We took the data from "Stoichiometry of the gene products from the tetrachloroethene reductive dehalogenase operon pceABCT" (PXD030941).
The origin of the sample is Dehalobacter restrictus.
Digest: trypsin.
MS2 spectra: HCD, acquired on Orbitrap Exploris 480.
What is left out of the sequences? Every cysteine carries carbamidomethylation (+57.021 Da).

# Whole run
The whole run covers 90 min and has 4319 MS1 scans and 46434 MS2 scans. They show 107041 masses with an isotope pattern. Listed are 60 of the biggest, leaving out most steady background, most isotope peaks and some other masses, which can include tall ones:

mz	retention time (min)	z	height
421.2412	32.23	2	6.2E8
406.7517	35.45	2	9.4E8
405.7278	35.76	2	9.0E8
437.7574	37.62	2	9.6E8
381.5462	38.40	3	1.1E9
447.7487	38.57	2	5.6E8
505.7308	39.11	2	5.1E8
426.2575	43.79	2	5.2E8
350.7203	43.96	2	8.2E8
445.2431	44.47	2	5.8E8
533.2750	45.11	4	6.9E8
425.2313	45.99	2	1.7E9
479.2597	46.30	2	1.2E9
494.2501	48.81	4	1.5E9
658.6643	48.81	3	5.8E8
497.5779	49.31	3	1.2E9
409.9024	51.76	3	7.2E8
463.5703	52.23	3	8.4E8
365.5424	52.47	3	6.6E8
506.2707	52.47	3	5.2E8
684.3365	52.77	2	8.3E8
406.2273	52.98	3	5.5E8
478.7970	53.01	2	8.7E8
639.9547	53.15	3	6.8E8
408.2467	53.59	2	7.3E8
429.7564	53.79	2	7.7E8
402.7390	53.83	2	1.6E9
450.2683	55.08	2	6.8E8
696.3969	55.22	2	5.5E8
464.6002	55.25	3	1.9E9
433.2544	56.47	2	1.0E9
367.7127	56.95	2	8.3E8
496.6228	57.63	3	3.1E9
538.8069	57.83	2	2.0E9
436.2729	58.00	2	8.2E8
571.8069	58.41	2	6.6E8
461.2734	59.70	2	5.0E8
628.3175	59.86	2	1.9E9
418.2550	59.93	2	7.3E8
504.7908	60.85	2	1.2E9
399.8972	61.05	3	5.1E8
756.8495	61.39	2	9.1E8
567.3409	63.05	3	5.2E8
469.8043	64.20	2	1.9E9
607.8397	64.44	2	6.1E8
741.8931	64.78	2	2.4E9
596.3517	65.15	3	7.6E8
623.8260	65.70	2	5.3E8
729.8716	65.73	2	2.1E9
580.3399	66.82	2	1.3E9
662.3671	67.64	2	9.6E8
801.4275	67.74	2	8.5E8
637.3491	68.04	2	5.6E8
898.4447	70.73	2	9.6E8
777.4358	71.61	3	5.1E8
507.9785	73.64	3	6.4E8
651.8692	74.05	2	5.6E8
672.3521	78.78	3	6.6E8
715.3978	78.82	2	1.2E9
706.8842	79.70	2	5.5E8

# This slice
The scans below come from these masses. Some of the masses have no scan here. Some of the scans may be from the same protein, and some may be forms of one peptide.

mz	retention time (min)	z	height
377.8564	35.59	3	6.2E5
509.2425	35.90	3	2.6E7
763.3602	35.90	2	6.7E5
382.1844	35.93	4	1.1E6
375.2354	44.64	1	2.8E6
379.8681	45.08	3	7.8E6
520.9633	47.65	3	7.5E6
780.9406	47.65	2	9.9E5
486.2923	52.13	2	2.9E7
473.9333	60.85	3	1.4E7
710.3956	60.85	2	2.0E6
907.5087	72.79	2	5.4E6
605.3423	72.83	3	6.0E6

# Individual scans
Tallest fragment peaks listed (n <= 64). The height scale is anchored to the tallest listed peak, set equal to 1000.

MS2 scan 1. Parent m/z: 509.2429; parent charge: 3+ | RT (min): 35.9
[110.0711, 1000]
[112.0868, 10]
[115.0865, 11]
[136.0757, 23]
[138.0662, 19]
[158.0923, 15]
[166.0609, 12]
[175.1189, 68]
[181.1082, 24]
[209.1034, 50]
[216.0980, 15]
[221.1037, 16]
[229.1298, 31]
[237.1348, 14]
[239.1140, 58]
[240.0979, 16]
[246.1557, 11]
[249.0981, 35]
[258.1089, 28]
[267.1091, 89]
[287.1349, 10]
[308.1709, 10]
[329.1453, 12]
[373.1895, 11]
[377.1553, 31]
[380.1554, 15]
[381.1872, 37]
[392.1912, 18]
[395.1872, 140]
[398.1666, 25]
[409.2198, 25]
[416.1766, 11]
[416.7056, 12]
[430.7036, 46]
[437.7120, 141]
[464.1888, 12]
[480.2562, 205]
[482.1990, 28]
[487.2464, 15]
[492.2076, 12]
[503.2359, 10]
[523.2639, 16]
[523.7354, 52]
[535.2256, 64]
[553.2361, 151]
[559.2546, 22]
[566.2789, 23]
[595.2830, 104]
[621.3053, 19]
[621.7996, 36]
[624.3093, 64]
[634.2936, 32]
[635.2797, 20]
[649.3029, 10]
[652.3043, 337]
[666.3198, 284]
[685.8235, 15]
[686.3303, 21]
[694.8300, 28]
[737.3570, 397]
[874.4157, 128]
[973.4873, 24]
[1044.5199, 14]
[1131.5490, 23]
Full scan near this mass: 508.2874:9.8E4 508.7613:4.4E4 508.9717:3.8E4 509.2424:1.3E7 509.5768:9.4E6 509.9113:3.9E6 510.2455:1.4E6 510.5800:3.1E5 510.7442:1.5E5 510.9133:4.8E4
Peptide call: HEQSAVHAADAYAR
Probability: 99%
Also possible: none
Matched peaks: {"175.1189": "y1", "246.1557": "y2", "409.2198": "y3", "480.2562": "y4", "595.2830": "y5", "666.3198": "y6", "737.3570": "y7", "874.4157": "y8", "437.7120": "y8++", "973.4873": "y9", "487.2464": "y9++", "1044.5199": "y10", "1131.5490": "y11", "566.2789": "y11++", "694.8300": "y13++", "267.1091": "b2", "482.1990": "b4", "553.2361": "b5", "652.3043": "b6", "395.1872": "b7++", "430.7036": "b8++", "523.7354": "b10++", "559.2546": "b11++", "158.0923": "y1-NH3", "229.1298": "y2-NH3", "392.1912": "y3-NH3", "621.3053": "y12-H2O++", "621.7996": "y12-NH3++", "685.8235": "y13-H2O++", "249.0981": "b2-H2O", "377.1553": "b3-H2O", "464.1888": "b4-H2O", "535.2256": "b5-H2O", "634.2936": "b6-H2O", "635.2797": "b6-NH3", "239.1140": "a2", "624.3093": "a6", "503.2359": "parent-H2O+++", "181.1082": "int. HA-CO", "209.1034": "int. HA", "216.0980": "int. QS", "237.1348": "int. VH", "240.0979": "int. EQ-H2O", "258.1089": "int. EQ", "287.1349": "int. QSA", "308.1709": "int. AVH", "329.1453": "int. AADA", "416.1766": "int. EQSA", "110.0711": "Imm-H", "112.0868": "Imm-R-NH3", "136.0757": "Imm-Y", "686.3303": "y13-H2O++ M+1"}

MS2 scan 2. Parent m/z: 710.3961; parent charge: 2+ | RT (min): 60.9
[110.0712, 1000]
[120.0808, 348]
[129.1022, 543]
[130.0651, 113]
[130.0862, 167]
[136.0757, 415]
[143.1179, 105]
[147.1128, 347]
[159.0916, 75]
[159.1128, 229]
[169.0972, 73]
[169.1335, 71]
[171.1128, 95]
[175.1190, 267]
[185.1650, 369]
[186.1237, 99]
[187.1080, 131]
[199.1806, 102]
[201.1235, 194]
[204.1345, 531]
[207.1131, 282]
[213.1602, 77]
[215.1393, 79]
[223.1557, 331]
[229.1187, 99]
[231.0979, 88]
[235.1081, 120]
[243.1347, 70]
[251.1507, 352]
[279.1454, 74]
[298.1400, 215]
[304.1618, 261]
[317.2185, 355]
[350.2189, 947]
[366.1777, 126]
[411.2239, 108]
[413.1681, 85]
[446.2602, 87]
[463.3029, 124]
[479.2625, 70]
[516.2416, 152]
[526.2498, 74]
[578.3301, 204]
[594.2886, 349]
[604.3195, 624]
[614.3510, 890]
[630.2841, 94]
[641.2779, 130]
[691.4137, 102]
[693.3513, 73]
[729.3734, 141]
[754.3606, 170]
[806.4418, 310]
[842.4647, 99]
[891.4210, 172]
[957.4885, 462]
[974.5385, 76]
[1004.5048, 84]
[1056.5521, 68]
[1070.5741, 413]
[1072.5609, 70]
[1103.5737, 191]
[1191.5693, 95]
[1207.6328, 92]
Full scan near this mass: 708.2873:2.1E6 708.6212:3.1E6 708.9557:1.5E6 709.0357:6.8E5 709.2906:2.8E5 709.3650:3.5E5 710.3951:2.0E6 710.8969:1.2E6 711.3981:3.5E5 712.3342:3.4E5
Peptide call: VIHIDIDPAEIGK
Probability: 99%
Also possible: none
Matched peaks: {"147.1128": "y1", "204.1345": "y2", "317.2185": "y3", "446.2602": "y4", "614.3510": "y6", "729.3734": "y7", "842.4647": "y8", "957.4885": "y9", "1070.5741": "y10", "1207.6328": "y11", "604.3195": "y11++", "213.1602": "b2", "350.2189": "b3", "463.3029": "b4", "578.3301": "b5", "691.4137": "b6", "806.4418": "b7", "974.5385": "b9", "1103.5737": "b10", "129.1022": "y1-H2O", "130.0862": "y1-NH3", "186.1237": "y2-H2O", "187.1080": "y2-NH3", "185.1650": "a2", "143.1179": "int. IG-CO", "169.0972": "int. PA", "171.1128": "int. IG", "201.1235": "int. ID-CO", "215.1393": "int. EI-CO", "223.1557": "int. IH-CO", "229.1187": "int. ID", "243.1347": "int. EI", "251.1507": "int. IH", "298.1400": "int. PAE", "366.1777": "int. HID", "411.2239": "int. PAEI", "413.1681": "int. DPAE", "479.2625": "int. IHID", "110.0712": "Imm-H"}

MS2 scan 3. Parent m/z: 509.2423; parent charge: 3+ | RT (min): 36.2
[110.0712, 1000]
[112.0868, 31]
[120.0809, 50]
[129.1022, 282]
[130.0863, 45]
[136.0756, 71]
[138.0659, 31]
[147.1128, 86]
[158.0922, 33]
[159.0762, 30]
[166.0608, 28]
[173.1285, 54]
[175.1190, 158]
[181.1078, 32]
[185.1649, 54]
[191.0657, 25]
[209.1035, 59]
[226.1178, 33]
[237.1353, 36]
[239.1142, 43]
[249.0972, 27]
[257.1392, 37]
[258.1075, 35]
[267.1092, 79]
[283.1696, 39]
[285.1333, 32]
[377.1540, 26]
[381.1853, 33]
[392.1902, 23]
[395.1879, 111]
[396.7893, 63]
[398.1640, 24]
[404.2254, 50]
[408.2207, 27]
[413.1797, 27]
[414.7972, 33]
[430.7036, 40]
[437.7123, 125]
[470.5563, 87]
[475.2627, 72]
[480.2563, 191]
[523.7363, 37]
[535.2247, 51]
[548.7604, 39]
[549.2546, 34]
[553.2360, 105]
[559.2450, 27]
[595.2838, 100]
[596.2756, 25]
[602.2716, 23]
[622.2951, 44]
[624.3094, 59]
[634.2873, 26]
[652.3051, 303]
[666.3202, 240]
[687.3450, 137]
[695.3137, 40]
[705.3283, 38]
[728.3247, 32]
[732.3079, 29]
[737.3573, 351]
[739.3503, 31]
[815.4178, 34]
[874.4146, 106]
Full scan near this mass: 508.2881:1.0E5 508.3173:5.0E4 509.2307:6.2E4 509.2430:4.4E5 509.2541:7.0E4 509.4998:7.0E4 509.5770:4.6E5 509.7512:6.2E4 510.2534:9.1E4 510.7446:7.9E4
Same precursor as scan 1 and at about the same time. Shared peaks include that scan's b10++, y1, y4, y5, y6, y7, y8 and y8++.
Peptide call: HEQSAVHAADAYAR
Probability: 99%
Also possible: none
Matched peaks: {"175.1190": "y1", "480.2563": "y4", "595.2838": "y5", "666.3202": "y6", "737.3573": "y7", "874.4146": "y8", "437.7123": "y8++", "267.1092": "b2", "553.2360": "b5", "652.3051": "b6", "395.1879": "b7++", "430.7036": "b8++", "523.7363": "b10++", "158.0922": "y1-NH3", "392.1902": "y3-NH3", "249.0972": "b2-H2O", "377.1540": "b3-H2O", "535.2247": "b5-H2O", "239.1142": "a2", "624.3094": "a6", "159.0762": "int. SA", "181.1078": "int. HA-CO", "209.1035": "int. HA", "237.1353": "int. VH", "258.1075": "int. EQ", "110.0712": "Imm-H", "112.0868": "Imm-R-NH3", "136.0756": "Imm-Y"}

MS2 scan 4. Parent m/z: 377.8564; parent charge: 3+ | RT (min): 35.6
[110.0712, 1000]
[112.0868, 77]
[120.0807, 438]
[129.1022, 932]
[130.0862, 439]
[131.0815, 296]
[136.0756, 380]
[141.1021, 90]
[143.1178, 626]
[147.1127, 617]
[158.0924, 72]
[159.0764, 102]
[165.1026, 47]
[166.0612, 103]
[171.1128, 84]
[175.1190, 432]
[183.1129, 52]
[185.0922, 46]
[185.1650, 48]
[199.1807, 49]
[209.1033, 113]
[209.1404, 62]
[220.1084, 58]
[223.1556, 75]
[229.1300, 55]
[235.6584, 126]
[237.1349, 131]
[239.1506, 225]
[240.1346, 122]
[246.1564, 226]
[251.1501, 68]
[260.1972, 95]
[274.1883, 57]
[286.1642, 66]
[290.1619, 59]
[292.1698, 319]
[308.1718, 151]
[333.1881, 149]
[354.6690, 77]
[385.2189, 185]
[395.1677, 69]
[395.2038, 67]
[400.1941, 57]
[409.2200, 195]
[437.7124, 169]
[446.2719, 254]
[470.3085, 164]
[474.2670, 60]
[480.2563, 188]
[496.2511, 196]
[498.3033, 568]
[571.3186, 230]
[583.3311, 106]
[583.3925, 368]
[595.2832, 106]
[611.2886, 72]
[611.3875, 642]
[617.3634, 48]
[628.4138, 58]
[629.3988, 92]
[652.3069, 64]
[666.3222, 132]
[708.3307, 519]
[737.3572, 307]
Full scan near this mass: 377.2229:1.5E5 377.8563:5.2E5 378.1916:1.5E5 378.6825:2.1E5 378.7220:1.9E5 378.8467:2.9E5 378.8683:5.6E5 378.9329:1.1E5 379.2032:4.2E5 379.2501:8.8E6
Against scan 3, this peptide measures about 394.16 Da lighter. The peaks in common include that scan's y1, y4, y5, y6, y7 and y8++. Shifted by that mass: that scan's b5 to 159.0764 (b2 here).
Peptide call: SAVHAADAYAR
Probability: 99%
Also possible: none
Matched peaks: {"175.1190": "y1", "246.1564": "y2", "409.2200": "y3", "480.2563": "y4", "595.2832": "y5", "666.3222": "y6", "737.3572": "y7", "437.7124": "y8++", "159.0764": "b2", "395.2038": "b4", "652.3069": "b7", "158.0924": "y1-NH3", "229.1300": "y2-NH3", "240.1346": "b3-H2O", "131.0815": "a2", "308.1718": "int. AVH", "395.1677": "int. HAAD", "110.0712": "Imm-H", "112.0868": "Imm-R-NH3", "136.0756": "Imm-Y"}

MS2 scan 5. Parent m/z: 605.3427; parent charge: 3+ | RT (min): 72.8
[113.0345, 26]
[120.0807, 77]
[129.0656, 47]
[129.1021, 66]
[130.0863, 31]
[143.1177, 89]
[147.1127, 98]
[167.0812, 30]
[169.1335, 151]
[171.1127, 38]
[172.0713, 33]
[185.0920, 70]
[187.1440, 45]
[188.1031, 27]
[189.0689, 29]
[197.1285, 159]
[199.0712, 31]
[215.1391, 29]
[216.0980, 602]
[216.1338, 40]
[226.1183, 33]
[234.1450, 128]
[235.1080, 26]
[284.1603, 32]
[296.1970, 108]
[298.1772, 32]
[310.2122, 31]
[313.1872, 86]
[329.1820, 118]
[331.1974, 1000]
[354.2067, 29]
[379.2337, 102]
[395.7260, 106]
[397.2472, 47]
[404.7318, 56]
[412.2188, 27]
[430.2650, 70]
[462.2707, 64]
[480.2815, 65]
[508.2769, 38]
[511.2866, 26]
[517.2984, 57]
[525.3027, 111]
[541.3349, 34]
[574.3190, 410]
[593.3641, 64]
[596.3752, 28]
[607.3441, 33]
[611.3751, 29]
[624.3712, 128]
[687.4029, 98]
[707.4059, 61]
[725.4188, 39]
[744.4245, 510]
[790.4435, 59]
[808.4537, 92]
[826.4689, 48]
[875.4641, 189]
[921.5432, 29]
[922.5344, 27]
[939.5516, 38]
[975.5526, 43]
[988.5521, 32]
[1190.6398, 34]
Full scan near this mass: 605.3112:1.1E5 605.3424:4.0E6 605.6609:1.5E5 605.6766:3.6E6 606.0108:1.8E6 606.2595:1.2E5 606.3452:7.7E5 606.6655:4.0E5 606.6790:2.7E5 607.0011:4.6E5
Peptide call: TNLPVVTTLMGIGSVPSK
Probability: 99%
Also possible: none
Matched peaks: {"147.1127": "y1", "234.1450": "y2", "331.1974": "y3", "430.2650": "y4", "517.2984": "y5", "574.3190": "y6", "687.4029": "y7", "744.4245": "y8", "875.4641": "y9", "988.5521": "y10", "1190.6398": "y12", "216.0980": "b2", "329.1820": "b3", "525.3027": "b5", "624.3712": "b6", "725.4188": "b7", "826.4689": "b8", "939.5516": "b9", "129.1021": "y1-H2O", "130.0863": "y1-NH3", "216.1338": "y2-H2O", "313.1872": "y3-H2O", "199.0712": "b2-NH3", "508.2769": "b5-NH3", "607.3441": "b6-NH3", "707.4059": "b7-H2O", "808.4537": "b8-H2O", "921.5432": "b9-H2O", "188.1031": "a2", "596.3752": "a6", "143.1177": "int. GI-CO", "167.0812": "int. PS-H2O", "169.1335": "int. PV-CO", "171.1127": "int. GI", "185.0920": "int. PS", "187.1440": "int. TL-CO", "189.0689": "int. MG", "197.1285": "int. PV", "215.1391": "int. TL", "284.1603": "int. SVP", "296.1970": "int. PVV", "310.2122": "int. LPV", "397.2472": "int. PVVT", "611.3751": "int. PVVTTL"}

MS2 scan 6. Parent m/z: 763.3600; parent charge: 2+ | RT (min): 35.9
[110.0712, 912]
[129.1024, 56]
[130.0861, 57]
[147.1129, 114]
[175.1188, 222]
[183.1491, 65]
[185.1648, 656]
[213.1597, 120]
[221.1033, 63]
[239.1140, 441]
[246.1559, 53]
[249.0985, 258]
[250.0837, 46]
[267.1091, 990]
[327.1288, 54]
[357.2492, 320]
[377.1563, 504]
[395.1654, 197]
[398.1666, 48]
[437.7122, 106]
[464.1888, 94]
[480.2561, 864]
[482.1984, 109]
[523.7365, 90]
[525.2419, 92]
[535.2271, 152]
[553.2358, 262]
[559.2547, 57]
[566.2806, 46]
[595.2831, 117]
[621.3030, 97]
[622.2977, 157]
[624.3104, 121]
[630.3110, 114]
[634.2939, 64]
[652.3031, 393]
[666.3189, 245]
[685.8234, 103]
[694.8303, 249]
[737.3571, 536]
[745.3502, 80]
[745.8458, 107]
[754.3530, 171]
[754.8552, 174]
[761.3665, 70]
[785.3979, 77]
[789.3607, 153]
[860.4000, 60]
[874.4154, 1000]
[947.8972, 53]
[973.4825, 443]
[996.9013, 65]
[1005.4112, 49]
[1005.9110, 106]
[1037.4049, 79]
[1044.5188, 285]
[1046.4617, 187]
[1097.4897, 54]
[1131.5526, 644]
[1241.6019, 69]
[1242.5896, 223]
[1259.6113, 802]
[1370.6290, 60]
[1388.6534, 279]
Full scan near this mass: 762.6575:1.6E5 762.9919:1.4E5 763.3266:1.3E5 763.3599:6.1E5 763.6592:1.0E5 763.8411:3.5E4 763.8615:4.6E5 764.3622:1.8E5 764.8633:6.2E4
The same neutral mass as scan 3, at another charge and at about the same time. Recurring here: scan 3's b10++, y1, y4, y5, y6, y7, y8 and y8++.
Peptide call: HEQSAVHAADAYAR
Probability: 99%
Also possible: none
Matched peaks: {"175.1188": "y1", "246.1559": "y2", "480.2561": "y4", "595.2831": "y5", "666.3189": "y6", "737.3571": "y7", "874.4154": "y8", "437.7122": "y8++", "973.4825": "y9", "1044.5188": "y10", "1131.5526": "y11", "566.2806": "y11++", "1259.6113": "y12", "630.3110": "y12++", "1388.6534": "y13", "694.8303": "y13++", "267.1091": "b2", "395.1654": "b3", "482.1984": "b4", "553.2358": "b5", "652.3031": "b6", "789.3607": "b7", "860.4000": "b8", "1046.4617": "b10", "523.7365": "b10++", "559.2547": "b11++", "1241.6019": "y12-H2O", "1242.5896": "y12-NH3", "621.3030": "y12-H2O++", "685.8234": "y13-H2O++", "249.0985": "b2-H2O", "377.1563": "b3-H2O", "464.1888": "b4-H2O", "535.2271": "b5-H2O", "634.2939": "b6-H2O", "239.1140": "a2", "525.2419": "a5", "624.3104": "a6", "761.3665": "a7", "754.3530": "parent-H2O++", "110.0712": "Imm-H", "754.8552": "parent-H2O++ M+1"}

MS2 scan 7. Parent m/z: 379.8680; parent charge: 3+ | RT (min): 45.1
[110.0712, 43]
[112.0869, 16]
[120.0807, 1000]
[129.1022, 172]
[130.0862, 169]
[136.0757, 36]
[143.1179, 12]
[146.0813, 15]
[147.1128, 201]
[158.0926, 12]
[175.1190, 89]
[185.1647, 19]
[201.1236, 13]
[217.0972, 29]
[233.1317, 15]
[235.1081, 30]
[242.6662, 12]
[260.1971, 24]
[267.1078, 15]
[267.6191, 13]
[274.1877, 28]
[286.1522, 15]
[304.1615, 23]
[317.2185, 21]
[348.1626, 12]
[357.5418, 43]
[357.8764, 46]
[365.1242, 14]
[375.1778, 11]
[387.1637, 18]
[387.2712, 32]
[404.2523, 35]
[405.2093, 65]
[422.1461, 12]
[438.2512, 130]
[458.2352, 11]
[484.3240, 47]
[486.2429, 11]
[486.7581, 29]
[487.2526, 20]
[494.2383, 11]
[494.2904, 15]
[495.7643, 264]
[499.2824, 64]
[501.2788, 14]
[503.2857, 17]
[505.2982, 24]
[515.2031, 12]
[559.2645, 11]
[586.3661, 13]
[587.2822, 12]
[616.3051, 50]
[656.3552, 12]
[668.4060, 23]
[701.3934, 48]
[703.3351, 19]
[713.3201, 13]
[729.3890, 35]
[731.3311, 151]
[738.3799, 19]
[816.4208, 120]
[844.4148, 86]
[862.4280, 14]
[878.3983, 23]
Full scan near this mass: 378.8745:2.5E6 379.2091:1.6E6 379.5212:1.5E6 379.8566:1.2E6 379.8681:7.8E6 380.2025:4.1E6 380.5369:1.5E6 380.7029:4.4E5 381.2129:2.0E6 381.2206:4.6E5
Peptide call: FDDRVTSGLK
Probability: 99%
Also possible: none
Matched peaks: {"147.1128": "y1", "260.1971": "y2", "317.2185": "y3", "404.2523": "y4", "505.2982": "y5", "438.2512": "y8++", "495.7643": "y9++", "267.6191": "b4++", "878.3983": "b8", "129.1022": "y1-H2O", "130.0862": "y1-NH3", "486.7581": "y9-H2O++", "487.2526": "y9-NH3++", "235.1081": "a2", "201.1236": "int. VT", "387.1637": "int. DDR", "112.0869": "Imm-R-NH3", "120.0807": "Imm-F"}

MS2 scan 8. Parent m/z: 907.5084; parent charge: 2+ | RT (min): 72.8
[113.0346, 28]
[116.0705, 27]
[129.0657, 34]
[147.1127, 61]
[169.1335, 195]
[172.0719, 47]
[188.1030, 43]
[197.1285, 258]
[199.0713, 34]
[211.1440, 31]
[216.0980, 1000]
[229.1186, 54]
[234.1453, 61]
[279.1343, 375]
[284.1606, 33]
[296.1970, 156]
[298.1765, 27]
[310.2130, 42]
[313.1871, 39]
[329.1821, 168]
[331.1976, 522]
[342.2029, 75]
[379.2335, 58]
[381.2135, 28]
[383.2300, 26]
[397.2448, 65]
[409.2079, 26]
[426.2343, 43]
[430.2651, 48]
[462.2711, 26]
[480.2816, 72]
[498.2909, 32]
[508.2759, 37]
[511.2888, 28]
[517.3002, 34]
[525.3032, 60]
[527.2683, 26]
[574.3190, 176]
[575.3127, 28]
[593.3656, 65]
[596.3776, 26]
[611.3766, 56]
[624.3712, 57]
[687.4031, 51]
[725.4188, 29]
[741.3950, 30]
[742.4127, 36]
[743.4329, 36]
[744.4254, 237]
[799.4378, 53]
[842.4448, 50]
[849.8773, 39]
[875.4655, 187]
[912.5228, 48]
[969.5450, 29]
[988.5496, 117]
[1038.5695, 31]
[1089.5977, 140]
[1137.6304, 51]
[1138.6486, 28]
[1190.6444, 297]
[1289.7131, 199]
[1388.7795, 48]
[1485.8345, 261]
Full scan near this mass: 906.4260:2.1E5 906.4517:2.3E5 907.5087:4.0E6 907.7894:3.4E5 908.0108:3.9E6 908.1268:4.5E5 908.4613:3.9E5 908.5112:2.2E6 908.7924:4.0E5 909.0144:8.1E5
The same neutral mass as scan 5, in a different charge state and at about the same time. The peaks in common include scan 5's y4, y5, y6, y7, y8, y9, y10 and y12.
Peptide call: TNLPVVTTLMGIGSVPSK
Probability: 99%
Also possible: none
Matched peaks: {"147.1127": "y1", "234.1453": "y2", "331.1976": "y3", "430.2651": "y4", "517.3002": "y5", "574.3190": "y6", "687.4031": "y7", "744.4254": "y8", "875.4655": "y9", "988.5496": "y10", "1089.5977": "y11", "1190.6444": "y12", "1289.7131": "y13", "1388.7795": "y14", "1485.8345": "y15", "216.0980": "b2", "329.1821": "b3", "426.2343": "b4", "525.3032": "b5", "624.3712": "b6", "725.4188": "b7", "313.1871": "y3-H2O", "199.0713": "b2-NH3", "409.2079": "b4-NH3", "508.2759": "b5-NH3", "188.1030": "a2", "596.3776": "a6", "169.1335": "int. PV-CO", "197.1285": "int. PV", "211.1440": "int. LP", "284.1606": "int. SVP", "296.1970": "int. PVV", "310.2130": "int. LPV", "397.2448": "int. PVVT", "498.2909": "int. PVVTT", "611.3766": "int. PVVTTL"}

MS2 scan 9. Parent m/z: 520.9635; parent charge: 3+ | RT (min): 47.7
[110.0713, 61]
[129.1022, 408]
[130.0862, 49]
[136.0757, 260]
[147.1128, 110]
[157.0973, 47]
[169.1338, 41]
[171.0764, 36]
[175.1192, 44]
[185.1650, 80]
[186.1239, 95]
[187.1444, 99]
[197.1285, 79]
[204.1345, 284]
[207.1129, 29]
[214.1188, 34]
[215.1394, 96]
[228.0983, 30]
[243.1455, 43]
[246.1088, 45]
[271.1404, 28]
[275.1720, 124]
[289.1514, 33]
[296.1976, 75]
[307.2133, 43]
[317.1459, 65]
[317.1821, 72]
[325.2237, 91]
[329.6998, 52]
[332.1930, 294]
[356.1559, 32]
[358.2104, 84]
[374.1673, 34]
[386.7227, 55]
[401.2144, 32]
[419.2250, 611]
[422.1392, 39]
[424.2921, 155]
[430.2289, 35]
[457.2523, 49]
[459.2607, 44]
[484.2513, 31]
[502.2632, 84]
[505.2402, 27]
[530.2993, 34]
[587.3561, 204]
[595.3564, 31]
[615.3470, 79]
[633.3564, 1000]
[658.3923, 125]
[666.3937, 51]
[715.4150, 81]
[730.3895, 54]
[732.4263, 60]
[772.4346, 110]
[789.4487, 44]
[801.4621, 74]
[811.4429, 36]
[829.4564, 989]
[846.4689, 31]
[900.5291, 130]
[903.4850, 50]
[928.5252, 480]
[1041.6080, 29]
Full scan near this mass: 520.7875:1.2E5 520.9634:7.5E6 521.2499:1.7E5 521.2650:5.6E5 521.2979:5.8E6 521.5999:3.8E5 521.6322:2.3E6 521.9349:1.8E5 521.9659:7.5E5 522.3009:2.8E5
Peptide call: KPVVYAGGGVITSGAGK
Probability: 99%
Also possible: none
Matched peaks: {"147.1128": "y1", "204.1345": "y2", "275.1720": "y3", "332.1930": "y4", "419.2250": "y5", "633.3564": "y7", "317.1821": "y7++", "732.4263": "y8", "789.4487": "y9", "846.4689": "y10", "903.4850": "y11", "325.2237": "b3", "424.2921": "b4", "587.3561": "b5", "658.3923": "b6", "329.6998": "b6++", "715.4150": "b7", "358.2104": "b7++", "772.4346": "b8", "386.7227": "b8++", "829.4564": "b9", "928.5252": "b10", "1041.6080": "b11", "615.3470": "b13++", "129.1022": "y1-H2O", "130.0862": "y1-NH3", "186.1239": "y2-H2O", "401.2144": "y5-H2O", "502.2632": "y6-H2O", "307.2133": "b3-H2O", "811.4429": "b9-H2O", "801.4621": "a9", "900.5291": "a10", "157.0973": "int. GV", "169.1338": "int. PV-CO", "187.1444": "int. IT-CO", "197.1285": "int. PV", "214.1188": "int. GGV", "215.1394": "int. IT", "228.0983": "int. TSG-H2O", "246.1088": "int. TSG", "271.1404": "int. GGGV", "296.1976": "int. PVV", "317.1459": "int. TSGA", "459.2607": "int. PVVY", "530.2993": "int. PVVYA", "136.0757": "Imm-Y"}

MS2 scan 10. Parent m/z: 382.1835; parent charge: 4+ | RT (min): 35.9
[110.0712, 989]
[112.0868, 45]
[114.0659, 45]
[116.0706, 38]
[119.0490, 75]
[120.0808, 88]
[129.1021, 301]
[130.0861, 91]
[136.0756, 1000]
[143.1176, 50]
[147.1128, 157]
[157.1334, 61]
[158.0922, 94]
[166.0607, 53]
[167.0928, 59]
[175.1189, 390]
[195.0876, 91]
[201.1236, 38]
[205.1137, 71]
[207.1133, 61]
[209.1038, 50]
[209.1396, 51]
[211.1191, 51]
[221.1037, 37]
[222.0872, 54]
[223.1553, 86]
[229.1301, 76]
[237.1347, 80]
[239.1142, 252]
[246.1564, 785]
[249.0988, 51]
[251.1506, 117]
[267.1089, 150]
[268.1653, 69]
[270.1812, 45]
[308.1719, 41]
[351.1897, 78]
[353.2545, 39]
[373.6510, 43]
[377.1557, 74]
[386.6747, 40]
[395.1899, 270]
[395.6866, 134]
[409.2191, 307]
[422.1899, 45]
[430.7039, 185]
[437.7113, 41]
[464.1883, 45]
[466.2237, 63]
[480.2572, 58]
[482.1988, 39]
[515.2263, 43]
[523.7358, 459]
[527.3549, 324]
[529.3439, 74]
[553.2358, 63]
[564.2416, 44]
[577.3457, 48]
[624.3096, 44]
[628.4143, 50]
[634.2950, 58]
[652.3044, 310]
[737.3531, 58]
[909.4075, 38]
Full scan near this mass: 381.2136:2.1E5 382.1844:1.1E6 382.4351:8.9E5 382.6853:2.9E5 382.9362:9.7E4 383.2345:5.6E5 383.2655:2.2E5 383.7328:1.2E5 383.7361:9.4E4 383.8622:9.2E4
Same neutral mass as scan 3, at another charge and at about the same time. The peaks in common include that scan's b6, b7++, b8++, b10++, y1, y4, y7 and y8++.
Peptide call: HEQSAVHAADAYAR
Probability: 99%
Also possible: none
Matched peaks: {"175.1189": "y1", "246.1564": "y2", "409.2191": "y3", "205.1137": "y3++", "480.2572": "y4", "737.3531": "y7", "437.7113": "y8++", "267.1089": "b2", "482.1988": "b4", "553.2358": "b5", "652.3044": "b6", "395.1899": "b7++", "430.7039": "b8++", "466.2237": "b9++", "523.7358": "b10++", "158.0922": "y1-NH3", "229.1301": "y2-NH3", "249.0988": "b2-H2O", "377.1557": "b3-H2O", "464.1883": "b4-H2O", "634.2950": "b6-H2O", "386.6747": "b7-NH3++", "422.1899": "b8-NH3++", "515.2263": "b10-NH3++", "239.1142": "a2", "624.3096": "a6", "209.1038": "int. HA", "209.1396": "int. VH-CO", "237.1347": "int. VH", "308.1719": "int. AVH", "110.0712": "Imm-H", "112.0868": "Imm-R-NH3", "136.0756": "Imm-Y"}

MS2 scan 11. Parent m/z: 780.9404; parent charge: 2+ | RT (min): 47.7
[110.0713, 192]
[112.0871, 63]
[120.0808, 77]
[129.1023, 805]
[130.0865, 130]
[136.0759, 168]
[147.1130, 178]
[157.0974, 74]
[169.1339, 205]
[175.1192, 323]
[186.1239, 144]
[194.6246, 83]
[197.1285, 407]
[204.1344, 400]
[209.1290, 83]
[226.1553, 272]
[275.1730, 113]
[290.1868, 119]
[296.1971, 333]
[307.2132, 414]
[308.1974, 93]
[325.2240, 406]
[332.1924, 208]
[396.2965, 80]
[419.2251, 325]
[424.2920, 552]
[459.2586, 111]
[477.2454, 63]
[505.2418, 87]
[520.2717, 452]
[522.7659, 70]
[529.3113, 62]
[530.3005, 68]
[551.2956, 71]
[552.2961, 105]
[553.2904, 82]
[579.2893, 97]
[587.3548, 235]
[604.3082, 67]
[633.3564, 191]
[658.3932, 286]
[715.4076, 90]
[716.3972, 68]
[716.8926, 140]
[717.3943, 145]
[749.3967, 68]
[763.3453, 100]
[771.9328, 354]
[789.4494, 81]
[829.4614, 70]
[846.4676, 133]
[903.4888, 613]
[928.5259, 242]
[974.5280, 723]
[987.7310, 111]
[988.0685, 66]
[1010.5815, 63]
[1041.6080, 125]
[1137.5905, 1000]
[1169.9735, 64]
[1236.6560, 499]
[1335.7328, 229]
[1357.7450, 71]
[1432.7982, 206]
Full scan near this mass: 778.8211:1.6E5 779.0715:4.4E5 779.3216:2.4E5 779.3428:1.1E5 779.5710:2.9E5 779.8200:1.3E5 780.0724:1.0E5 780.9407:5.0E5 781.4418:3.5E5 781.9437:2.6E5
The same neutral mass as scan 9, at another charge and at about the same time. Shared peaks include scan 9's y2, y3, y4, y5, y7, y9, y10 and y11.
Peptide call: KPVVYAGGGVITSGAGK
Probability: 99%
Also possible: none
Matched peaks: {"147.1130": "y1", "204.1344": "y2", "275.1730": "y3", "332.1924": "y4", "419.2251": "y5", "520.2717": "y6", "633.3564": "y7", "789.4494": "y9", "846.4676": "y10", "903.4888": "y11", "974.5280": "y12", "1137.5905": "y13", "1236.6560": "y14", "1335.7328": "y15", "716.8926": "y16++", "226.1553": "b2", "325.2240": "b3", "424.2920": "b4", "587.3548": "b5", "658.3932": "b6", "715.4076": "b7", "829.4614": "b9", "928.5259": "b10", "1041.6080": "b11", "1357.7450": "b15", "129.1023": "y1-H2O", "130.0865": "y1-NH3", "186.1239": "y2-H2O", "209.1290": "b2-NH3", "307.2132": "b3-H2O", "308.1974": "b3-NH3", "396.2965": "a4", "771.9328": "parent-H2O++", "157.0974": "int. GV", "169.1339": "int. PV-CO", "197.1285": "int. PV", "296.1971": "int. PVV", "459.2586": "int. PVVY", "530.3005": "int. PVVYA", "136.0759": "Imm-Y", "717.3943": "y16++ M+1"}

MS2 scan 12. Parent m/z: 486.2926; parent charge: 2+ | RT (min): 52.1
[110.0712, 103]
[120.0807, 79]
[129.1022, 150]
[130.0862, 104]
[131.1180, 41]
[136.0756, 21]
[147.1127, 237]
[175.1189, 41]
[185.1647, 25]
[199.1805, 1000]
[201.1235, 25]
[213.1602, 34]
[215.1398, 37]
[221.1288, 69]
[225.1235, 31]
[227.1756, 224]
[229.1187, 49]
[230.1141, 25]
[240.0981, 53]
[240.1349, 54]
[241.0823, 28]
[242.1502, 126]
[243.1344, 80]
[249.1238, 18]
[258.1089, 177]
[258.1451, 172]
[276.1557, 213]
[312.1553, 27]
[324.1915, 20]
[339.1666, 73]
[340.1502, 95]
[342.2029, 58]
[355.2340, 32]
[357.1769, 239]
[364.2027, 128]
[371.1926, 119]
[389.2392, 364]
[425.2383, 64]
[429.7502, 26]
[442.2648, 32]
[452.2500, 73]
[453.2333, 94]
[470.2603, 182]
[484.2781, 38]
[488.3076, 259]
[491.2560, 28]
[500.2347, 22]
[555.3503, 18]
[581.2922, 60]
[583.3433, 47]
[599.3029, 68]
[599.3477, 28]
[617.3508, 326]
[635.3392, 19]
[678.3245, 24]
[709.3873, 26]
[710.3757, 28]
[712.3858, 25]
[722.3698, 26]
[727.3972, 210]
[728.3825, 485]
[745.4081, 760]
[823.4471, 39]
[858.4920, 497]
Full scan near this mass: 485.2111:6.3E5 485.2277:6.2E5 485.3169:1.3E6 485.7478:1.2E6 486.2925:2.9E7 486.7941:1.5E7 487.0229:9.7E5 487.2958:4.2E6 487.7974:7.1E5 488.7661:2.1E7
Peptide call: ILQEVLEK
Probability: 99%
Also possible: none
Matched peaks: {"147.1127": "y1", "276.1557": "y2", "389.2392": "y3", "488.3076": "y4", "617.3508": "y5", "745.4081": "y6", "858.4920": "y7", "429.7502": "y7++", "227.1756": "b2", "355.2340": "b3", "484.2781": "b4", "583.3433": "b5", "129.1022": "y1-H2O", "130.0862": "y1-NH3", "258.1451": "y2-H2O", "727.3972": "y6-H2O", "728.3825": "y6-NH3", "364.2027": "y6-H2O++", "199.1805": "a2", "555.3503": "a5", "185.1647": "int. VL-CO", "201.1235": "int. EV-CO", "213.1602": "int. VL", "215.1398": "int. LE-CO", "225.1235": "int. LE-H2O", "229.1187": "int. EV", "230.1141": "int. QE-CO", "240.0981": "int. QE-H2O", "242.1502": "int. LQ", "243.1344": "int. LE", "258.1089": "int. QE", "324.1915": "int. EVL-H2O", "339.1666": "int. QEV-H2O", "342.2029": "int. EVL", "357.1769": "int. QEV", "371.1926": "int. LQE", "470.2603": "int. LQEV"}

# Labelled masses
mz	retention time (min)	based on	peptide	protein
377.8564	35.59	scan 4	SAVHAADAYAR	ilvB
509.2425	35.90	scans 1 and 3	HEQSAVHAADAYAR	ilvB
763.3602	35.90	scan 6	HEQSAVHAADAYAR	ilvB
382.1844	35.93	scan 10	HEQSAVHAADAYAR	ilvB
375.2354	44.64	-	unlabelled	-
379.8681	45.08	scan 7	FDDRVTSGLK	ilvB
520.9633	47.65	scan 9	KPVVYAGGGVITSGAGK	ilvB
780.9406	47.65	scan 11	KPVVYAGGGVITSGAGK	ilvB
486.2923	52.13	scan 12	ILQEVLEK	ilvB
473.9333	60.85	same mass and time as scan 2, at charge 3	VIHIDIDPAEIGK	ilvB
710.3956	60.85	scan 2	VIHIDIDPAEIGK	ilvB
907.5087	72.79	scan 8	TNLPVVTTLMGIGSVPSK	ilvB
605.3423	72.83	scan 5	TNLPVVTTLMGIGSVPSK	ilvB

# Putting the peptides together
- Scans 1, 2, 3, 4, 5, 6, 7, 8, 9, 10, 11 and 12: 7 peptides of Acetolactate synthase (ilvB, A0A857DJV9). These scans cover residues 74-87, 230-272, 305-314 and 323-335 of its 583 residues.